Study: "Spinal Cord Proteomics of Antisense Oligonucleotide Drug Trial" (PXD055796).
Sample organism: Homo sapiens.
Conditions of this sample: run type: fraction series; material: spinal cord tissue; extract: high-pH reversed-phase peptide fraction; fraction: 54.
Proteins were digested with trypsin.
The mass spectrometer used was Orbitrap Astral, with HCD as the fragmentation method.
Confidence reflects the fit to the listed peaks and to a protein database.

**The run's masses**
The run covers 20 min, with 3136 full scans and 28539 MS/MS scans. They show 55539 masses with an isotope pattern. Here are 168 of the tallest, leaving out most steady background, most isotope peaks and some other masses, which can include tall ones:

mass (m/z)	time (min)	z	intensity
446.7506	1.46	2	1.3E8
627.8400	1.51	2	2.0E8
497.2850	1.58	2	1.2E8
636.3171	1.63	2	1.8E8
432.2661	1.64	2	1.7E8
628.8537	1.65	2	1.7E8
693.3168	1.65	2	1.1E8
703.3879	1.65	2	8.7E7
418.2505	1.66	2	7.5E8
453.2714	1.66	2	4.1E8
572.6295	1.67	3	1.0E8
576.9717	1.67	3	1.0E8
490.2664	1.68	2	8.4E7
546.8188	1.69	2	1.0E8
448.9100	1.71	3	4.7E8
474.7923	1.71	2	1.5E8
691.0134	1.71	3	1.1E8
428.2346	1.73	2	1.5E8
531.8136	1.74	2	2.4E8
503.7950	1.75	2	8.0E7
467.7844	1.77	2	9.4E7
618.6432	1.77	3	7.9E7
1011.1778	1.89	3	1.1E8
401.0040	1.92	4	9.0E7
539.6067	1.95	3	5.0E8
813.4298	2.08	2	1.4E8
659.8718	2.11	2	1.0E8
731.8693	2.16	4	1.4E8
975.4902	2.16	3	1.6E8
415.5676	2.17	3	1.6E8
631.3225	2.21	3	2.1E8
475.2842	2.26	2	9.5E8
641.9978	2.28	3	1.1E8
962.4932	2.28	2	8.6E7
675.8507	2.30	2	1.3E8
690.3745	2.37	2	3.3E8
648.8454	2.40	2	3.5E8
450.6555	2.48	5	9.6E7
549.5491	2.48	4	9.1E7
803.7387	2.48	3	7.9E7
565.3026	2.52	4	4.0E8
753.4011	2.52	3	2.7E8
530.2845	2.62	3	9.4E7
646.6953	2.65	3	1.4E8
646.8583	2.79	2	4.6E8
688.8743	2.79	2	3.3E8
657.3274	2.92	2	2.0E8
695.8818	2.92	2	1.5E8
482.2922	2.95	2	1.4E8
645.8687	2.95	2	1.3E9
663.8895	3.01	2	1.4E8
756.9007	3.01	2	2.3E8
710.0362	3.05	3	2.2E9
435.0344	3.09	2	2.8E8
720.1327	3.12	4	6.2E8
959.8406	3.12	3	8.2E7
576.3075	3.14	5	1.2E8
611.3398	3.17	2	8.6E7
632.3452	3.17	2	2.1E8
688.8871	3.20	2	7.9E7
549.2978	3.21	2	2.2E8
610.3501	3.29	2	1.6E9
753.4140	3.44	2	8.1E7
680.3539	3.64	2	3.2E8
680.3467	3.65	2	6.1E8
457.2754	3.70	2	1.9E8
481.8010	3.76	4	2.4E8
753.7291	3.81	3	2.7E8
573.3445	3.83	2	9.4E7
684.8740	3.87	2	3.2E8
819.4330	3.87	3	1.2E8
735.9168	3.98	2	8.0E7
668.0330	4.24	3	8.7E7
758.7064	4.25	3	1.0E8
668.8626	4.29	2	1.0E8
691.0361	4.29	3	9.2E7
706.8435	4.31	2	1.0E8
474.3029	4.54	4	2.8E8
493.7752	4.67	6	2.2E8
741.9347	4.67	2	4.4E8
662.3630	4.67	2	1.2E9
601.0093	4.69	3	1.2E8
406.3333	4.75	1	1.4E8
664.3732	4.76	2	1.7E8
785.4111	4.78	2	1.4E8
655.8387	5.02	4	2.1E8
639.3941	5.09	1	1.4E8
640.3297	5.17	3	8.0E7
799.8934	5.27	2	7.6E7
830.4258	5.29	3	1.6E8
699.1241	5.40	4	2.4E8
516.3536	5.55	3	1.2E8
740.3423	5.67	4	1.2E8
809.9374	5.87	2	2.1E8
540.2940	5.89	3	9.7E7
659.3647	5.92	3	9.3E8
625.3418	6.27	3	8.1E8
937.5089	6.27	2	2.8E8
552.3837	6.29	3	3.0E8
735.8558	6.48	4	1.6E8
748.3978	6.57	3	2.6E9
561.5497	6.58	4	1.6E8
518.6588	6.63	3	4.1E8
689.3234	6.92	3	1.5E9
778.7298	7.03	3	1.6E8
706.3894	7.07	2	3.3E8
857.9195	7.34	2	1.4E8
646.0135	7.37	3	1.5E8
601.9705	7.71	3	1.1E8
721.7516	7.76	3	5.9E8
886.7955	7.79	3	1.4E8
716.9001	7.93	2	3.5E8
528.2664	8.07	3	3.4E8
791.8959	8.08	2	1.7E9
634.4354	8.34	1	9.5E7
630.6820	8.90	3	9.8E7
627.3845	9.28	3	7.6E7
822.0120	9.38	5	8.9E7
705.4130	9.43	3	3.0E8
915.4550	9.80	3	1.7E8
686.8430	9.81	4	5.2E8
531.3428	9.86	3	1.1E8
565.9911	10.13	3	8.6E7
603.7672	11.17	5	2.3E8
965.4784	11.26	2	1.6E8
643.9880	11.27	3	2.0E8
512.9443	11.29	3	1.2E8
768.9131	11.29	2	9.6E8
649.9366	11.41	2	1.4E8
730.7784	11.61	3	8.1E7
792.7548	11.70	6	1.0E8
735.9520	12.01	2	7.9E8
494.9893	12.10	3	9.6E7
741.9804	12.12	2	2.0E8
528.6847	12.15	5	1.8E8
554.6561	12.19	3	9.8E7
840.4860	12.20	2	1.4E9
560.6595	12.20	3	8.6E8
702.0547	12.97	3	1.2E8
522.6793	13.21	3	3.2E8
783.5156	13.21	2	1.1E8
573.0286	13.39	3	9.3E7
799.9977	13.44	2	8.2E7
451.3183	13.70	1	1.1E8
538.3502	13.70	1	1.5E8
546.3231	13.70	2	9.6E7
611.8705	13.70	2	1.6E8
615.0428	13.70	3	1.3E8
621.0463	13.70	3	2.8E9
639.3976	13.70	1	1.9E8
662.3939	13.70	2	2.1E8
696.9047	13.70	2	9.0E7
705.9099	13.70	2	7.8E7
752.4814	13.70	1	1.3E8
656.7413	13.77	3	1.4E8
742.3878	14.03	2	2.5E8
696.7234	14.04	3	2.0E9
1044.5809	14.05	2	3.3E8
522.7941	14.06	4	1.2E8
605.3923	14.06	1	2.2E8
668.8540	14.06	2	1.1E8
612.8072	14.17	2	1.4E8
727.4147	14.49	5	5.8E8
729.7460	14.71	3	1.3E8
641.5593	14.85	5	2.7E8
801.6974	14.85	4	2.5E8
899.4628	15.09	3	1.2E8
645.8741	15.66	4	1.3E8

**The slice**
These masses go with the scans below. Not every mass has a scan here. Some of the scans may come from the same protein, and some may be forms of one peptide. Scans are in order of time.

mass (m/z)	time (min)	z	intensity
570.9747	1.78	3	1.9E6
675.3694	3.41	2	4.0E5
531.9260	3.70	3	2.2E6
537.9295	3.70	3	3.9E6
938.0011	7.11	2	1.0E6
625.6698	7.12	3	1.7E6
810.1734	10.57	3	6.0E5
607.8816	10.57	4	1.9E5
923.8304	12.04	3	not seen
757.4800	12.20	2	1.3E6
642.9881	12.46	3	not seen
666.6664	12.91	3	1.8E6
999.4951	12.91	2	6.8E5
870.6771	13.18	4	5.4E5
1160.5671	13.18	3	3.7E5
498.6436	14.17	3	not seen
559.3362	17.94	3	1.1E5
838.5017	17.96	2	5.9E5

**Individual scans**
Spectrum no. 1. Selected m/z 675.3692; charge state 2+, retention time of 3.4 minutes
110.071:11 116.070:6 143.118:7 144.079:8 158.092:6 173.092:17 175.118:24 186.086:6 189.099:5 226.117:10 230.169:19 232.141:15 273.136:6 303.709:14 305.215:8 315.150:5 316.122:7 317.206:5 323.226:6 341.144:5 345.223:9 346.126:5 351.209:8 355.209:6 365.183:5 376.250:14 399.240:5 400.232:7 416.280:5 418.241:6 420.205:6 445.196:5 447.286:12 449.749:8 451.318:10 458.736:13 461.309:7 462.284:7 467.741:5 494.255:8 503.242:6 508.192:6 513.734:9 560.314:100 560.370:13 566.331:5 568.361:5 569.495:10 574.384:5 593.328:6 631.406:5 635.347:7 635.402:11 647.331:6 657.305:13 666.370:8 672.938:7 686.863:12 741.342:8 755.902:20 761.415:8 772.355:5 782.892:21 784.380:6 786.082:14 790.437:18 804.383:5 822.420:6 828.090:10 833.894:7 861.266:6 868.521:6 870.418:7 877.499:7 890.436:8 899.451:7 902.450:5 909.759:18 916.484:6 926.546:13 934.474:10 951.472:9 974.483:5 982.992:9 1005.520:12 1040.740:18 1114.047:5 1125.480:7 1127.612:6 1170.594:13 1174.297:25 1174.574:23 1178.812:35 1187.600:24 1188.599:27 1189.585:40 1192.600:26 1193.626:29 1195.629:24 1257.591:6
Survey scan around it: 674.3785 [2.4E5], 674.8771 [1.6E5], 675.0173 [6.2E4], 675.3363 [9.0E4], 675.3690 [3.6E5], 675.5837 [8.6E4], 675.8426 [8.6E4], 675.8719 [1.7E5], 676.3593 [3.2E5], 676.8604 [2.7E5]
Matched peaks:
175.118,y1 +R
232.141,y2 +G
345.223,y3 +L
560.314,y6 +GSA
974.483,y10
376.250,b1 +[+304.2071]-A
447.286,b2 +A
560.370,b3 +L
934.474,b7
1005.520,b8 +A
158.092,y1-NH3
399.240,y4-NH3
772.355,y8-H2O
666.370,parent-H2O++
305.215,whole tag
Call: [+304.2071]-AALDDGSALGR (0.99)
Protein: Thymidine phosphorylase (TYMP, P19971)

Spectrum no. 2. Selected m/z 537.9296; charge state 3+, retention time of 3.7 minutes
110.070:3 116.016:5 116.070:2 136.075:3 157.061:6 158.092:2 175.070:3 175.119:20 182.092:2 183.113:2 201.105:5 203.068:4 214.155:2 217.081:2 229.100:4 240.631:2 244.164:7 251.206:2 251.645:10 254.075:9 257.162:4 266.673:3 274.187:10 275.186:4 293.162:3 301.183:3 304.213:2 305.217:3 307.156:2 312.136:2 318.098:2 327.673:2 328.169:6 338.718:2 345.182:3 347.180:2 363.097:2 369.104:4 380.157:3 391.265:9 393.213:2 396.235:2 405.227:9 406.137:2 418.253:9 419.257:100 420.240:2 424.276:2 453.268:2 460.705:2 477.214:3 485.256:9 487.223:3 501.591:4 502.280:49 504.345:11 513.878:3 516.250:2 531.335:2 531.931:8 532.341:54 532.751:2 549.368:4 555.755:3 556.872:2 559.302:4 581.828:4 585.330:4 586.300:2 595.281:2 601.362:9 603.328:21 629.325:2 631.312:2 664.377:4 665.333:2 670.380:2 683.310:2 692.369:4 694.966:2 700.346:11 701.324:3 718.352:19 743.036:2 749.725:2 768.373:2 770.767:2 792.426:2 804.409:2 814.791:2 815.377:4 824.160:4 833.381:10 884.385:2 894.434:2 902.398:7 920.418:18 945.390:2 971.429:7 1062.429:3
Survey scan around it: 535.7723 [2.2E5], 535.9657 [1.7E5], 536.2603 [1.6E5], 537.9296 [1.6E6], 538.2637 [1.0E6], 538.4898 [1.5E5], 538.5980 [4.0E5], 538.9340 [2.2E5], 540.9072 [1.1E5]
Matched peaks:
175.119,y1 +R
274.187,y2 +V
405.227,y3 +M
502.280,y4 +P
251.645,y4++
603.328,y5 +T
718.352,y6 +D
833.381,y7 +D
920.418,y8 +S
460.705,y8++
419.257,b1 +[+304.2071]-N
532.341,b2 +L
692.369,b3 +C[+57.0215]
894.434,b5 +SD
158.092,y1-NH3
257.162,y2-NH3
485.256,y4-NH3
586.300,y5-NH3
293.162,y5-H2O++
700.346,y6-H2O
701.324,y6-NH3
815.377,y7-H2O
902.398,y8-H2O
1062.429,y9-H2O
391.265,a1
504.345,a2
664.377,a3
531.931,parent-H2O+++
175.070,int(SD-CO)
201.105,int(PM-CO)
203.068,int(SD)
217.081,int(DT)
229.100,int(PM)
328.169,int(PMV)
363.097,int(C[+57.0215]SD)
Call: [+304.2071]-NLC[+57.0215]SDDTPMVR (0.99)
Protein: Serine/threonine-protein phosphatase 2A 65 kDa regulatory subunit A alpha isoform (PPP2R1A, P30153)

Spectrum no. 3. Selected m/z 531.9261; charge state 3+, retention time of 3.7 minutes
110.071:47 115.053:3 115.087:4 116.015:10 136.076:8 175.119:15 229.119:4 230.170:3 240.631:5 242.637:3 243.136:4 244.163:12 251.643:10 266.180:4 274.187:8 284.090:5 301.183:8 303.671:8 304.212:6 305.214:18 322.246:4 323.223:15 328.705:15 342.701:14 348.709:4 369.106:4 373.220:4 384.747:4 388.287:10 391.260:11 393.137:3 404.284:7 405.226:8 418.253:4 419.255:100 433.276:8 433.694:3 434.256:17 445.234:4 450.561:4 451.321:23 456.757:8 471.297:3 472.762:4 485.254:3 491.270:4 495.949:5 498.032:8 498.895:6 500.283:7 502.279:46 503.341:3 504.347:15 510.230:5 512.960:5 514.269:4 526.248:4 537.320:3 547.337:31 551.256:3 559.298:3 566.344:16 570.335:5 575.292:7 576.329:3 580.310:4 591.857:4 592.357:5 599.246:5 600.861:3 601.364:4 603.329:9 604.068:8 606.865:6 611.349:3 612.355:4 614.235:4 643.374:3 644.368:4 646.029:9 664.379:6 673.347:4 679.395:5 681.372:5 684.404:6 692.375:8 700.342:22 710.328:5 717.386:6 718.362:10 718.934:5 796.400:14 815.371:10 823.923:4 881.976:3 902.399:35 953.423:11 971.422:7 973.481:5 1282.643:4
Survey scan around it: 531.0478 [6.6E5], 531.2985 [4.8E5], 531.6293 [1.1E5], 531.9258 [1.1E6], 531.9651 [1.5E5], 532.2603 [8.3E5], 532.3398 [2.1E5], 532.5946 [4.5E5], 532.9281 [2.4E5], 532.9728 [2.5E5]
Matched peaks:
175.119,y1 +R
274.187,y2 +V
405.226,y3 +M
502.279,y4 +P
251.643,y4++
603.329,y5 +T
700.342,y6 +D[-18.0106]
815.371,y7 +D
902.399,y8 +S
419.255,b1 +[+304.2071]-N
692.375,b3 +LC[+57.0215]
485.254,y4-NH3
391.260,a1
504.347,a2
664.379,a3
526.248,parent-NH3+++
305.214,whole tag
Call: [+304.2071]-NLC[+57.0215]SDD[-18.0106]TPMVR (0.45); else [+304.2071]-NLC[+57.0215]SD[-18.0106]DTPMVR (0.35); else [+304.2071]-NLC[+57.0215]S[-18.0106]DDTPMVR (0.10); else other (0.10)
Localization is not certain.
Protein: Serine/threonine-protein phosphatase 2A 65 kDa regulatory subunit A alpha isoform (PPP2R1A, P30153)

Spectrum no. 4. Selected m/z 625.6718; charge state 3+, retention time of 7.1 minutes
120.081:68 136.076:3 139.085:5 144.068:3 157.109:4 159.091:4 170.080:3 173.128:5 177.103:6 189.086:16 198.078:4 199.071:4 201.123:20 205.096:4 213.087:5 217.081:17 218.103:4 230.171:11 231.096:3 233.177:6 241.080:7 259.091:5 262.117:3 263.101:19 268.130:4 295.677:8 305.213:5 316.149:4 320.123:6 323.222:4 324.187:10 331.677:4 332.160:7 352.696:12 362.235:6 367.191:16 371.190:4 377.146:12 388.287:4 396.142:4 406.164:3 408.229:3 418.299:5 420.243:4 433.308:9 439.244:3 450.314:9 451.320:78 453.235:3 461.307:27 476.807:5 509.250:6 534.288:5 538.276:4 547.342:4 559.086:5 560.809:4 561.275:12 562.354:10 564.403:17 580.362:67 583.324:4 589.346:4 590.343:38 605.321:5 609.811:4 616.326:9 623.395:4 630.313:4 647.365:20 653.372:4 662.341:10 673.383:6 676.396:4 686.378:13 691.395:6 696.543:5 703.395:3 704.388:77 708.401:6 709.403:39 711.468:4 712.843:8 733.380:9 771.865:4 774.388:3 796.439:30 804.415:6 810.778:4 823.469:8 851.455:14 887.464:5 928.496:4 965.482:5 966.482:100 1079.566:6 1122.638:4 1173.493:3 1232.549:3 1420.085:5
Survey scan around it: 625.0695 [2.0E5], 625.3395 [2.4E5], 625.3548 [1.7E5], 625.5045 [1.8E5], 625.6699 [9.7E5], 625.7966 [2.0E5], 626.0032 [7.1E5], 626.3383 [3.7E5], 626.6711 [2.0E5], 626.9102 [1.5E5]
Matched peaks:
451.320,y1 +K[+304.2071]
580.362,y2 +E
709.403,y3 +E
796.439,y4 +S
362.235,b1 +[+304.2071]-G
461.307,b2 +V
590.343,b3 +E
647.365,b4 +G
704.388,b5 +G
851.455,b6 +F
966.482,b7 +D
1079.566,b8 +L
691.395,y3-H2O
686.378,b5-H2O
433.308,a2
562.354,a3
676.396,a5
173.128,int(LS-CO)
177.103,int(GF-CO)
189.086,int(SE-CO)
199.071,int(SE-H2O)
201.123,int(LS)
205.096,int(GF)
217.081,int(SE)
231.096,int(EE-CO)
241.080,int(EE-H2O)
259.091,int(EE)
262.117,int(GGF)
263.101,int(FD)
316.149,int(DLS)
320.123,int(GFD)
377.146,int(GGFD)
120.081,imm(F)
305.213,whole tag
Call: [+304.2071]-GVEGGFDLSEEK[+304.2071] (0.99)
Protein: Ubiquitin carboxyl-terminal hydrolase 5 (USP5, P45974)

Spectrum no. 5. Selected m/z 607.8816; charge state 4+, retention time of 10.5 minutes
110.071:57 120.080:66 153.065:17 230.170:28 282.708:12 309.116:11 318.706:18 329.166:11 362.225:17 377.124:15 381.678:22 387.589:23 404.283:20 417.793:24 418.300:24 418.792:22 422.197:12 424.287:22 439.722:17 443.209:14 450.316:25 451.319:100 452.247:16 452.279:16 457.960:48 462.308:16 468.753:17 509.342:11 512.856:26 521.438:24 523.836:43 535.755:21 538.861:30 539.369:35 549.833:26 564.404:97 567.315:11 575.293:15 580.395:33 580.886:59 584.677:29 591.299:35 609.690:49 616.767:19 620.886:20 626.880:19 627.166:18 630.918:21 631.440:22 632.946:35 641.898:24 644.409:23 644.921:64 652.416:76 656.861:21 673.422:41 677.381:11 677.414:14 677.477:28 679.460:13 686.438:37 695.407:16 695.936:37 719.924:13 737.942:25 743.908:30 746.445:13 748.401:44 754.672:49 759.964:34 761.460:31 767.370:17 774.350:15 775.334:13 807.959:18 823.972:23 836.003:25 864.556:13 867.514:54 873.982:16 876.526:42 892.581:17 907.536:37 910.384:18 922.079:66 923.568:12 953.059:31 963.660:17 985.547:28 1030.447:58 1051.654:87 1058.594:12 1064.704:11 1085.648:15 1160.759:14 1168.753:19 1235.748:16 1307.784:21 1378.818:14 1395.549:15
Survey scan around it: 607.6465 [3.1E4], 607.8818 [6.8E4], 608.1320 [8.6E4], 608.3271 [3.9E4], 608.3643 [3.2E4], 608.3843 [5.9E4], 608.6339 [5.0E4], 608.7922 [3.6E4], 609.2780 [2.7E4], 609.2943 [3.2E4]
Matched peaks:
451.319,y1 +K[+304.2071]
564.404,y2 +L
282.708,y2++
677.477,y3 +I
892.581,y5 +NT
404.283,b1 +[+304.2071]-V
418.792,b2++ +K[+304.2071]
1160.759,b5 +PNL
580.886,b5++
644.921,b6++ +Q
876.526,b10++
686.438,b7-H2O++
759.964,b8-H2O++
867.514,b10-H2O++
644.409,int(K[+304.2071]PN)
120.080,imm(F)
Call: [+304.2071]-VK[+304.2071]PNLQTFNTILK[+304.2071] (0.99)
Protein: Small ribosomal subunit protein mS39 (PTCD3, Q96EY7)

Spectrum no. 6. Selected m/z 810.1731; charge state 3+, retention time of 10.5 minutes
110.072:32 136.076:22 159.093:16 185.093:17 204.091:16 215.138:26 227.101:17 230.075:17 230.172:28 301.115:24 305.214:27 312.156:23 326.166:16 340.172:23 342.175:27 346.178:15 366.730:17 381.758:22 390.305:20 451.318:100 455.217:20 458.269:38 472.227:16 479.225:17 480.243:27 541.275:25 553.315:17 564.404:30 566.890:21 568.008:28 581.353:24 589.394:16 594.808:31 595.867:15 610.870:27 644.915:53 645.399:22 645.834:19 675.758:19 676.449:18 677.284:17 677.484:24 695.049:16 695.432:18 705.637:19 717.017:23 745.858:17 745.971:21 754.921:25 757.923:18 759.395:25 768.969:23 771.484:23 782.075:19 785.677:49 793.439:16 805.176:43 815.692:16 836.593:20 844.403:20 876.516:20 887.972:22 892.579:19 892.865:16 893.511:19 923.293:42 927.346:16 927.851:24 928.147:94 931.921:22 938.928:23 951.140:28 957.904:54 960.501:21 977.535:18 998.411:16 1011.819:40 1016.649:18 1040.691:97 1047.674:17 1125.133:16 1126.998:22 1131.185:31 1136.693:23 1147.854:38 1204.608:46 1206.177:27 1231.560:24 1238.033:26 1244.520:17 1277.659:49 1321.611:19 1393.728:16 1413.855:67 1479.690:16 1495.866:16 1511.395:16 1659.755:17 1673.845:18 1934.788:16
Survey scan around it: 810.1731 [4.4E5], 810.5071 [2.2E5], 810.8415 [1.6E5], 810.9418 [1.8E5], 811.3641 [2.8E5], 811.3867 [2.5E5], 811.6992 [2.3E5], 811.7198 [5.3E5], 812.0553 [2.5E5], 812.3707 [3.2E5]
Same neutral mass as scan 5, in a different charge state and at about the same time. The peaks in common include scan 5's b6++, b10++, y1, y2, y3 and y5.
Matched peaks:
451.318,y1 +K[+304.2071]
564.404,y2 +L
677.484,y3 +I
892.579,y5 +NT
1495.866,y10
836.593,b2 +[+304.2071]-VK[+304.2071]
1047.674,b4 +PN
644.915,b6++ +LQ
695.432,b7++ +T
768.969,b8++ +F
876.516,b10++ +NT
305.214,whole tag
Call: [+304.2071]-VK[+304.2071]PNLQTFNTILK[+304.2071] (0.90)
Protein: Small ribosomal subunit protein mS39 (PTCD3, Q96EY7)

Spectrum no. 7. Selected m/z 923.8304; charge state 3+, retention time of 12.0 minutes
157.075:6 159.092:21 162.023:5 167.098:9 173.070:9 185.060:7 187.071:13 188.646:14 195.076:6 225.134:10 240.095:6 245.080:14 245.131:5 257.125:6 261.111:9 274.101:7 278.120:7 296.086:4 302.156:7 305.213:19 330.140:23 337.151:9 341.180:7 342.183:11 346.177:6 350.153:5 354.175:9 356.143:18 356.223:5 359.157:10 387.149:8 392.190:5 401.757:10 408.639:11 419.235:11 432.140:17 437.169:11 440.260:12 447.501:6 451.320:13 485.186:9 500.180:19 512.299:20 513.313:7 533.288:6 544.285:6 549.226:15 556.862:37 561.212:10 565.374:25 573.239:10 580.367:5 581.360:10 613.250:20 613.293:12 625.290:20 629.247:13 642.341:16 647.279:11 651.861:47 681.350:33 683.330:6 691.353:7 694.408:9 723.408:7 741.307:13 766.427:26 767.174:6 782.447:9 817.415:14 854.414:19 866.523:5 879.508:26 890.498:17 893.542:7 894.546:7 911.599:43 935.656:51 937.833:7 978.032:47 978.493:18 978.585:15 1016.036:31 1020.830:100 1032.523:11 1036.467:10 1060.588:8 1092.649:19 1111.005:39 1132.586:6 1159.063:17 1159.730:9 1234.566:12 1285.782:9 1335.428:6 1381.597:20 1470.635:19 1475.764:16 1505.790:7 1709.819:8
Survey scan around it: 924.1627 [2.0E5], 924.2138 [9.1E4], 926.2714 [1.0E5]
Matched peaks:
451.320,y1 +K[+304.2071]
580.367,y2 +E
766.427,y4 +GE
879.508,y5 +L
440.260,y5++
978.585,y6 +V
565.374,b2 +[+304.2071]-FL
694.408,b3 +E
305.213,whole tag
Call: [+304.2071]-FLESLPEEEQ[+0.9840]QRVLGEEK[+304.2071] (0.20); else [+304.2071]-FLESLPEEEQQ[+0.9840]RVLGEEK[+304.2071] (0.20); else other (0.60)
Protein: Nucleolar transcription factor 1 (UBTF, P17480), if the peptide is right

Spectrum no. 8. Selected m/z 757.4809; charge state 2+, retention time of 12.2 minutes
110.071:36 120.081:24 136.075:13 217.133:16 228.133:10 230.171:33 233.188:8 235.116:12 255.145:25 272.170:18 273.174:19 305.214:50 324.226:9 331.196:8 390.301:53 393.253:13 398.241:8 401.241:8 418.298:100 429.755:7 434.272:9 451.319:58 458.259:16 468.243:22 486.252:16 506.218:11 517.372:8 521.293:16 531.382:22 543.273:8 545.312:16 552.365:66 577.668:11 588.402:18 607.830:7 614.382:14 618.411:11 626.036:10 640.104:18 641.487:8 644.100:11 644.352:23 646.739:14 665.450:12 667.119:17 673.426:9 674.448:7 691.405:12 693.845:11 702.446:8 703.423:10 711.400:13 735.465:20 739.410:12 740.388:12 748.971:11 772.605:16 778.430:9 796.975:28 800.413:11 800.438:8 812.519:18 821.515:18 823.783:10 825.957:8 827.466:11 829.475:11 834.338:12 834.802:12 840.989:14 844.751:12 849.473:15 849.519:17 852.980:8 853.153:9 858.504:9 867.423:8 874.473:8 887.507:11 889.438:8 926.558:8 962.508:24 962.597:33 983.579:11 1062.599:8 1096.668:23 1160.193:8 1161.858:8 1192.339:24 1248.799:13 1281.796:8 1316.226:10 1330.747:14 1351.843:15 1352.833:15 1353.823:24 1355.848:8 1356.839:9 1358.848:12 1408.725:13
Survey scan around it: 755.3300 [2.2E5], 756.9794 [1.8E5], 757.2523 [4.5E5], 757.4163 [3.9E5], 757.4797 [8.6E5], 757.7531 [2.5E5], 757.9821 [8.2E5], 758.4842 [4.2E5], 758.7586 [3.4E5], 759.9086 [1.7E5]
Matched peaks:
451.319,y1 +K[+304.2071]
552.365,y2 +T
665.450,y3 +L
812.519,y4 +F
926.558,y5 +N
983.579,y6 +G
1096.668,y7 +L
418.298,b1 +[+304.2071]-I
531.382,b2 +L
588.402,b3 +G
702.446,b4 +N
849.519,b5 +F
962.597,b6 +L
390.301,a1
674.448,a4
821.515,a5
748.971,parent-NH3++
120.081,imm(F)
305.214,whole tag
Call: [+304.2071]-ILGNFLTK[+304.2071] (0.99)
Protein: Piezo-type mechanosensitive ion channel component 1 (PIEZO1, Q92508)

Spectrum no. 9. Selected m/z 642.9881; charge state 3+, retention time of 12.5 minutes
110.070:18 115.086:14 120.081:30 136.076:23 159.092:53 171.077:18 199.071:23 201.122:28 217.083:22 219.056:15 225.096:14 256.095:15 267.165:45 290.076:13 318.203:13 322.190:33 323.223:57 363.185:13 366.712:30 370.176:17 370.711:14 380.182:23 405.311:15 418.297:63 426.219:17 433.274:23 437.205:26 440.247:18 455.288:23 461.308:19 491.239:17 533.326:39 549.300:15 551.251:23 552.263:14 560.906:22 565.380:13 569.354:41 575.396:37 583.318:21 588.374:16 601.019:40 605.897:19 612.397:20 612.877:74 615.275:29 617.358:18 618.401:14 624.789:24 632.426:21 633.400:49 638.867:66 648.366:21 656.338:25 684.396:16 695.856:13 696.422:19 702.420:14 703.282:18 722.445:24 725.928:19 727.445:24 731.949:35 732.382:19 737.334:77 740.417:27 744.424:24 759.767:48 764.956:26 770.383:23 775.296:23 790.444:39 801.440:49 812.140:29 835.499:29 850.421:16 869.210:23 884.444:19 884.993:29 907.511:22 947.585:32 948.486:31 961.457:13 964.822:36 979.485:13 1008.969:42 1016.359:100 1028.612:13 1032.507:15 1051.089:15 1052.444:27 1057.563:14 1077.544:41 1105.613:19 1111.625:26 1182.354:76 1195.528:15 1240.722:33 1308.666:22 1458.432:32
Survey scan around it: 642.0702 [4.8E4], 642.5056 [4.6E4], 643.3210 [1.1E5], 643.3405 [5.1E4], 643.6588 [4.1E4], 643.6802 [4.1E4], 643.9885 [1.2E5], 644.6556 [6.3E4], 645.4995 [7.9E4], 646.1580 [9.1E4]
Matched peaks:
322.190,y2 +FR
551.251,y4 +ND
737.334,y5 +W
850.421,y6 +I
1195.528,y9 +SEE
418.297,b1 +[+304.2071]-L
533.326,b2 +D
948.486,b6
1077.544,b7 +E
961.457,y7-H2O
624.789,y10-H2O++
801.440,b5-H2O
633.400,a3
120.081,imm(F)
159.092,imm(W)
Call: [+304.2071]-LDQASEEIWNDFR (0.99)
Protein: Methionine aminopeptidase 2 (METAP2, P50579)

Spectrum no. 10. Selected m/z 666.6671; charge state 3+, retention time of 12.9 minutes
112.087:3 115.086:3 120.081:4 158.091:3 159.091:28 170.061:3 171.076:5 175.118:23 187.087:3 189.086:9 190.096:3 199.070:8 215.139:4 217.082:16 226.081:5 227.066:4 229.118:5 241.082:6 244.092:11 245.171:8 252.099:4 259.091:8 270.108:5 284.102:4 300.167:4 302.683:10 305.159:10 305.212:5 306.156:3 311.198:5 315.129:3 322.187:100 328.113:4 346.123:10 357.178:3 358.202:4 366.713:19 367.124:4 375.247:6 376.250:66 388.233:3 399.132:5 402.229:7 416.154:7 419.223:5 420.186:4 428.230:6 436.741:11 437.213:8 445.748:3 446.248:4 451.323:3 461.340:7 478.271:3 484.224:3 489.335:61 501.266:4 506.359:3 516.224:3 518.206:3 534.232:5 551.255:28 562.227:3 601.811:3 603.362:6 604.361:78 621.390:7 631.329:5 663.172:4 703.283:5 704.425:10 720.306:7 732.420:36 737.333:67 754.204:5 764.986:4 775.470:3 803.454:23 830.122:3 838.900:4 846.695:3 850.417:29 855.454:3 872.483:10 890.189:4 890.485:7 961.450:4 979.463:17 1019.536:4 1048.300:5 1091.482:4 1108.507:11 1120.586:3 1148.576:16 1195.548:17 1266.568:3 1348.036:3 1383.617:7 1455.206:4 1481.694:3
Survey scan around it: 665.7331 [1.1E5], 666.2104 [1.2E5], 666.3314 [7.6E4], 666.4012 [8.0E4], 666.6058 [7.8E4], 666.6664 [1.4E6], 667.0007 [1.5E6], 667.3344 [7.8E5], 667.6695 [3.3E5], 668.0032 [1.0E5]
Compared with scan 9, this peptide measures about 71.04 Da heavier. Shared peaks include that scan's y2, y4, y5, y6 and y9. Shifted by that mass: scan 9's b1 to 489.335 (b2 here), b2 to 604.361 (b3 here), b6 to 1019.536 (b7 here), b7 to 1148.576 (b8 here).
Matched peaks:
175.118,y1 +R
322.187,y2 +F
437.213,y3 +D
551.255,y4 +N
737.333,y5 +W
850.417,y6 +I
979.463,y7 +E
1108.507,y8 +E
1195.548,y9 +S
1266.568,y10 +A
376.250,b1 +[+304.2071]-A
489.335,b2 +L
604.361,b3 +D
732.420,b4 +Q
803.454,b5 +A
890.485,b6 +S
1019.536,b7 +E
1148.576,b8 +E
158.091,y1-NH3
305.159,y2-NH3
420.186,y3-NH3
534.232,y4-NH3
720.306,y5-NH3
961.450,y7-H2O
1091.482,y8-NH3
872.483,b6-H2O
461.340,a2
704.425,a4
189.086,int(SE-CO)
199.070,int(SE-H2O)
217.082,int(SE)
229.118,int(LD)
241.082,int(EE-H2O)
244.092,int(DQ)
259.091,int(EE)
300.167,int(IW)
315.129,int(DQA)
328.113,int(SEE-H2O)
346.123,int(SEE)
357.178,int(LDQ)
416.154,int(WND)
112.087,imm(R-NH3)
120.081,imm(F)
159.091,imm(W)
305.212,whole tag
Call: [+304.2071]-ALDQASEEIWNDFR (0.99)
Protein: Methionine aminopeptidase 2 (METAP2, P50579)

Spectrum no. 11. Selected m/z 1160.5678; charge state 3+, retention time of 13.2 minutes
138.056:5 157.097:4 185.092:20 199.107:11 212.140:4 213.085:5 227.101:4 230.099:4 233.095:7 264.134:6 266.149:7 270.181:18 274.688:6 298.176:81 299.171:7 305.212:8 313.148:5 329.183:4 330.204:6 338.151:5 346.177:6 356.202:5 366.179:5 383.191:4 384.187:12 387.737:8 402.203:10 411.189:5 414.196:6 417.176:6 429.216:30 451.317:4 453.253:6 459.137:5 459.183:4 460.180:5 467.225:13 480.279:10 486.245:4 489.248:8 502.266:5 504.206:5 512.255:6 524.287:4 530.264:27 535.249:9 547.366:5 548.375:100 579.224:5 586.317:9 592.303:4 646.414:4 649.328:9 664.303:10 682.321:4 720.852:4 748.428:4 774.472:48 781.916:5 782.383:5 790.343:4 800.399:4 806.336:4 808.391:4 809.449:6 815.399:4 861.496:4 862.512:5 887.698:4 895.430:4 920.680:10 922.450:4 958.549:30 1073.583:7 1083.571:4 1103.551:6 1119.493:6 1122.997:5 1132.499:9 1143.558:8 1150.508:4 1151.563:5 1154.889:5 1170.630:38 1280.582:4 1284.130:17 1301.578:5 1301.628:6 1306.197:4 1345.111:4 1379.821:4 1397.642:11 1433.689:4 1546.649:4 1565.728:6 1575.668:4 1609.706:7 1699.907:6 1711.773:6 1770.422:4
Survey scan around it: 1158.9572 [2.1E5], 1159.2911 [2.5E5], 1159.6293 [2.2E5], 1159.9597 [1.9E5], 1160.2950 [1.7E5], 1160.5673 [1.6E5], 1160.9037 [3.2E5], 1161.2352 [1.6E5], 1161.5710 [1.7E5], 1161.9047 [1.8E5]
Matched peaks:
451.317,y1 +K[+304.2071]
548.375,y2 +P
274.688,y2++
774.472,y4 +PE
387.737,y4++
861.496,y5 +S
958.549,y6 +P
1073.583,y7 +D
1170.630,y8 +P
1151.563,y20++
1284.130,y23++ +PPA
185.092,b2 +[+42.0106]-AA
298.176,b3 +L
429.216,b4 +M
530.264,b5 +T
330.204,y3-H2O++
512.255,b5-H2O
895.430,b10-H2O
157.097,a2
270.181,a3
502.266,a5
1154.889,parent-NH3+++
199.107,int(TP)
213.085,int(PD)
227.101,int(PE)
233.095,int(MT)
266.149,int(APP)
299.171,int(QGL)
313.148,int(PGTG)
346.177,int(LMT)
383.191,int(GLPD)
384.187,int(PGTGA)
411.189,int(PSPE)
417.176,int(PGDF)
504.206,int(PGDFS)
535.249,int(PPAPGD)
305.212,whole tag
Call: [+42.0106]-AALMTPGTGAPPAPGDFSGEGSQGLPDPSPEPK[+304.2071] (0.90)
Protein: Thymidine phosphorylase (TYMP, P19971)

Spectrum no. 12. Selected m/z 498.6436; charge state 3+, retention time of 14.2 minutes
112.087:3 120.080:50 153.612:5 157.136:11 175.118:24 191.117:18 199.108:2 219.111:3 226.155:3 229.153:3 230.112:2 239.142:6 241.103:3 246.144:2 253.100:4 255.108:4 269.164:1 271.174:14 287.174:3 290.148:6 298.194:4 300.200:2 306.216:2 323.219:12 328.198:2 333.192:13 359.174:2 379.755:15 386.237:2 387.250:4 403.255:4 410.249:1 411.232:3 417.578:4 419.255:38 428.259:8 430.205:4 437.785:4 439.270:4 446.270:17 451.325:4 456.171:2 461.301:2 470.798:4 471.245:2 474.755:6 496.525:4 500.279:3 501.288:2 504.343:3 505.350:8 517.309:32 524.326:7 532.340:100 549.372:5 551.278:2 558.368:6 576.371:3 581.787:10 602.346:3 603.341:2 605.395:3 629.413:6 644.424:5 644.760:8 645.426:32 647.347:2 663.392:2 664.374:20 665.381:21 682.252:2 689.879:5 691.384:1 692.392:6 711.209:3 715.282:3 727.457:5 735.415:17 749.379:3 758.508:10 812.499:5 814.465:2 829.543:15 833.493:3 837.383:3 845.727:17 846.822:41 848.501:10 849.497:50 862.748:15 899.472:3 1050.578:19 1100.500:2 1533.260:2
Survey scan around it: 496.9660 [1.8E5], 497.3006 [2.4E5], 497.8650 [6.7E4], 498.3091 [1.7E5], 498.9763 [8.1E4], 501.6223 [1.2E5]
Matched peaks:
175.118,y1 +R
446.270,y4 +GTL
517.309,y5 +A
664.374,y6 +F
735.415,y7 +A
848.501,y8 +L
419.255,b1 +[+304.2071]-N
532.340,b2 +I
645.426,b3 +I
758.508,b4 +L
829.543,b5 +A
271.174,y2-NH3
428.259,y4-H2O
500.279,y5-NH3
647.347,y6-NH3
504.343,a2
191.117,int(AF-CO)
219.111,int(AF)
230.112,int(AGT)
290.148,int(AFA)
112.087,imm(R-NH3)
120.080,imm(F)
505.350,a2 iso1
665.381,y6 iso1
849.497,y8 iso1
Call: [+304.2071]-NIILAFAGTLR at M+1 (0.99)
Protein: Glycogen debranching enzyme (AGL, P35573)

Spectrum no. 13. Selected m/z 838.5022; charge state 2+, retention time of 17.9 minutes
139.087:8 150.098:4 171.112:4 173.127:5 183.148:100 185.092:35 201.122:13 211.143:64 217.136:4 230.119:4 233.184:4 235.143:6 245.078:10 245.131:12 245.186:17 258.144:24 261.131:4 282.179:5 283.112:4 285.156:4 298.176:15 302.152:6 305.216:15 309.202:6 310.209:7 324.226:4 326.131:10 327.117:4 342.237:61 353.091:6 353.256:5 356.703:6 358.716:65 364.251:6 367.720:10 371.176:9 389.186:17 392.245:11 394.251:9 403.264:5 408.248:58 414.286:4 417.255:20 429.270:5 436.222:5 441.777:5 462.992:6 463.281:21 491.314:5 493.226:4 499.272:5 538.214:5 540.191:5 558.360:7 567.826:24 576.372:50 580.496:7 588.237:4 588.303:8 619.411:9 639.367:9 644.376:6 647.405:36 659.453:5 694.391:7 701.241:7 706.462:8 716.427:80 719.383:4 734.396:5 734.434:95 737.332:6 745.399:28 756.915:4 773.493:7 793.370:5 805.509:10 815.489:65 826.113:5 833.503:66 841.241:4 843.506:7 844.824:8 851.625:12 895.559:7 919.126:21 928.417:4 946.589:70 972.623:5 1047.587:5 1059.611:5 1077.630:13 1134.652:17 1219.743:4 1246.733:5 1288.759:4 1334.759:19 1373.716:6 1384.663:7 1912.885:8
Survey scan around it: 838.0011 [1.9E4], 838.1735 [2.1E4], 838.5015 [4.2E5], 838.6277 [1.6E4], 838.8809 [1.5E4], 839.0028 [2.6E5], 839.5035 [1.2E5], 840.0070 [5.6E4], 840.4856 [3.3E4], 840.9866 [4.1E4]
Matched peaks:
245.186,y2 +IL
342.237,y3 +P
429.270,y4 +S
843.506,y8
392.245,b1 +[+304.2071]-S
463.281,b2 +A
576.372,b3 +L
647.405,b4 +A
734.434,b5 +S
833.503,b6 +V
946.589,b7 +I
1077.630,b8 +M
1134.652,b9 +G
1334.759,b11 +LS
324.226,y3-H2O
558.360,b3-H2O
716.427,b5-H2O
815.489,b6-H2O
1059.611,b8-H2O
364.251,a1
619.411,a4
805.509,a6
171.112,int(GL)
173.127,int(LS-CO)
183.148,int(PI-CO)
185.092,int(SP)
201.122,int(LS)
211.143,int(PI)
217.136,int(IM-CO)
245.131,int(IM)
258.144,int(ASV)
298.176,int(LSP)
302.152,int(IMG)
389.186,int(MGLS)
305.216,whole tag
Call: [+304.2071]-SALASVIMGLSPIL (0.99)
Protein: Serine/threonine-protein phosphatase 2A 65 kDa regulatory subunit A alpha isoform (PPP2R1A, P30153)

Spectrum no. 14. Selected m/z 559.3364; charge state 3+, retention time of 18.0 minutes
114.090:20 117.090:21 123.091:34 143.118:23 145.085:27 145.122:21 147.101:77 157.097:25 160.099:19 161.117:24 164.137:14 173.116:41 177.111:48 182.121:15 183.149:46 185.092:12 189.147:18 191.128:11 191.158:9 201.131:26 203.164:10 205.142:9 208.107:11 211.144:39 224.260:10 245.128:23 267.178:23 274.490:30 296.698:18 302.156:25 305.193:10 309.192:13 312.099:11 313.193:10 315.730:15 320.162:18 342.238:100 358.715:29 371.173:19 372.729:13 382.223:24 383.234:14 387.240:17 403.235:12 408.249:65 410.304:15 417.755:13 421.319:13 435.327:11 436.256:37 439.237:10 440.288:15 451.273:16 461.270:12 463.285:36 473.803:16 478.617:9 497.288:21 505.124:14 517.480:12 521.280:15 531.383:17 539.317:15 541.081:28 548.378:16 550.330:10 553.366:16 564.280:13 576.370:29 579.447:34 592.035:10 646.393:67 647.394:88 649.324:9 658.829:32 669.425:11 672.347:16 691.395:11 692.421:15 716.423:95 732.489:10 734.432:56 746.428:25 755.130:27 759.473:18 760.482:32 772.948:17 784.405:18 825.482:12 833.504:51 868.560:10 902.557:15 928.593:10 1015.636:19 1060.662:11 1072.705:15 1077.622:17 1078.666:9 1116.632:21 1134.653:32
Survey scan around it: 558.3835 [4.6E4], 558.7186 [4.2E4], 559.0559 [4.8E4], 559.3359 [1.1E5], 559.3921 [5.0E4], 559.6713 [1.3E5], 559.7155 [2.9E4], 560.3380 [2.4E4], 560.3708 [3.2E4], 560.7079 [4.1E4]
The same neutral mass as scan 13, in a different charge state and at about the same time. Recurring here: scan 13's b2, b3, b4, b5, b6, b8, b9 and y3.
Matched peaks:
342.238,y3 +PIL
463.285,b2 +[+304.2071]-SA
576.370,b3 +L
647.394,b4 +A
734.432,b5 +S
833.504,b6 +V
1077.622,b8 +IM
1134.653,b9 +G
114.090,y1-H2O
825.482,y8-H2O
716.423,b5-H2O
928.593,b7-H2O
1116.632,b9-H2O
548.378,a3
Call: [+304.2071]-SALASVIMGLSPIL (0.99)
Protein: Serine/threonine-protein phosphatase 2A 65 kDa regulatory subunit A alpha isoform (PPP2R1A, P30153)

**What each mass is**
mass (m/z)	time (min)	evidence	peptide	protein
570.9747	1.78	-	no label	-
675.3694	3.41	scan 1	[+304.2071]-AALDDGSALGR	TYMP
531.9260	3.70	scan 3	[+304.2071]-NLC[+57.0215]SDD[-18.0106]TPMVR (site uncertain)	PPP2R1A
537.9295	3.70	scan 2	[+304.2071]-NLC[+57.0215]SDDTPMVR	PPP2R1A
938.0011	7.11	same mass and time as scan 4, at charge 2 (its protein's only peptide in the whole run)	[+304.2071]-GVEGGFDLSEEK[+304.2071]	USP5 (rests on one peptide)
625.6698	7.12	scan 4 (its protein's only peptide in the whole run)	[+304.2071]-GVEGGFDLSEEK[+304.2071]	USP5 (rests on one peptide)
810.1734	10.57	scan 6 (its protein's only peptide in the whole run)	[+304.2071]-VK[+304.2071]PNLQTFNTILK[+304.2071]	PTCD3 (rests on one peptide)
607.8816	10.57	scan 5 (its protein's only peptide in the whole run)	[+304.2071]-VK[+304.2071]PNLQTFNTILK[+304.2071]	PTCD3 (rests on one peptide)
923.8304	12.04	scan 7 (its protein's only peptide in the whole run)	[+304.2071]-FLESLPEEEQ[+0.9840]QRVLGEEK[+304.2071] (only a guess)	UBTF, if the peptide is right (rests on one peptide)
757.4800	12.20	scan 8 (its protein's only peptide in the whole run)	[+304.2071]-ILGNFLTK[+304.2071]	PIEZO1 (rests on one peptide)
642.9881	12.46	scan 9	[+304.2071]-LDQASEEIWNDFR	METAP2
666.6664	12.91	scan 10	[+304.2071]-ALDQASEEIWNDFR	METAP2
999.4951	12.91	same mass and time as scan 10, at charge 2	[+304.2071]-ALDQASEEIWNDFR	METAP2
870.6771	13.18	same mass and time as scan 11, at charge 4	[+42.0106]-AALMTPGTGAPPAPGDFSGEGSQGLPDPSPEPK[+304.2071]	TYMP
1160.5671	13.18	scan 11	[+42.0106]-AALMTPGTGAPPAPGDFSGEGSQGLPDPSPEPK[+304.2071]	TYMP
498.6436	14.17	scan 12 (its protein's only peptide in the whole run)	[+304.2071]-NIILAFAGTLR at M+1	AGL (rests on one peptide)
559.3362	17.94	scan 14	[+304.2071]-SALASVIMGLSPIL	PPP2R1A
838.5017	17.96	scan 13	[+304.2071]-SALASVIMGLSPIL	PPP2R1A

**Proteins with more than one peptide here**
- Scans 1 and 11: 2 peptides of Thymidine phosphorylase (TYMP, P19971). These scans cover residues 2-34 and 332-342 of its 482 residues.
- Scans 2, 3, 13 and 14: 2 peptides of Serine/threonine-protein phosphatase 2A 65 kDa regulatory subunit A alpha isoform (PPP2R1A, P30153). These scans cover residues 172-182 and 343-356 of its 589 residues.
- Scans 9 and 10: 2 peptides of Methionine aminopeptidase 2 (METAP2, P50579). These scans cover residues 157-170 of its 478 residues.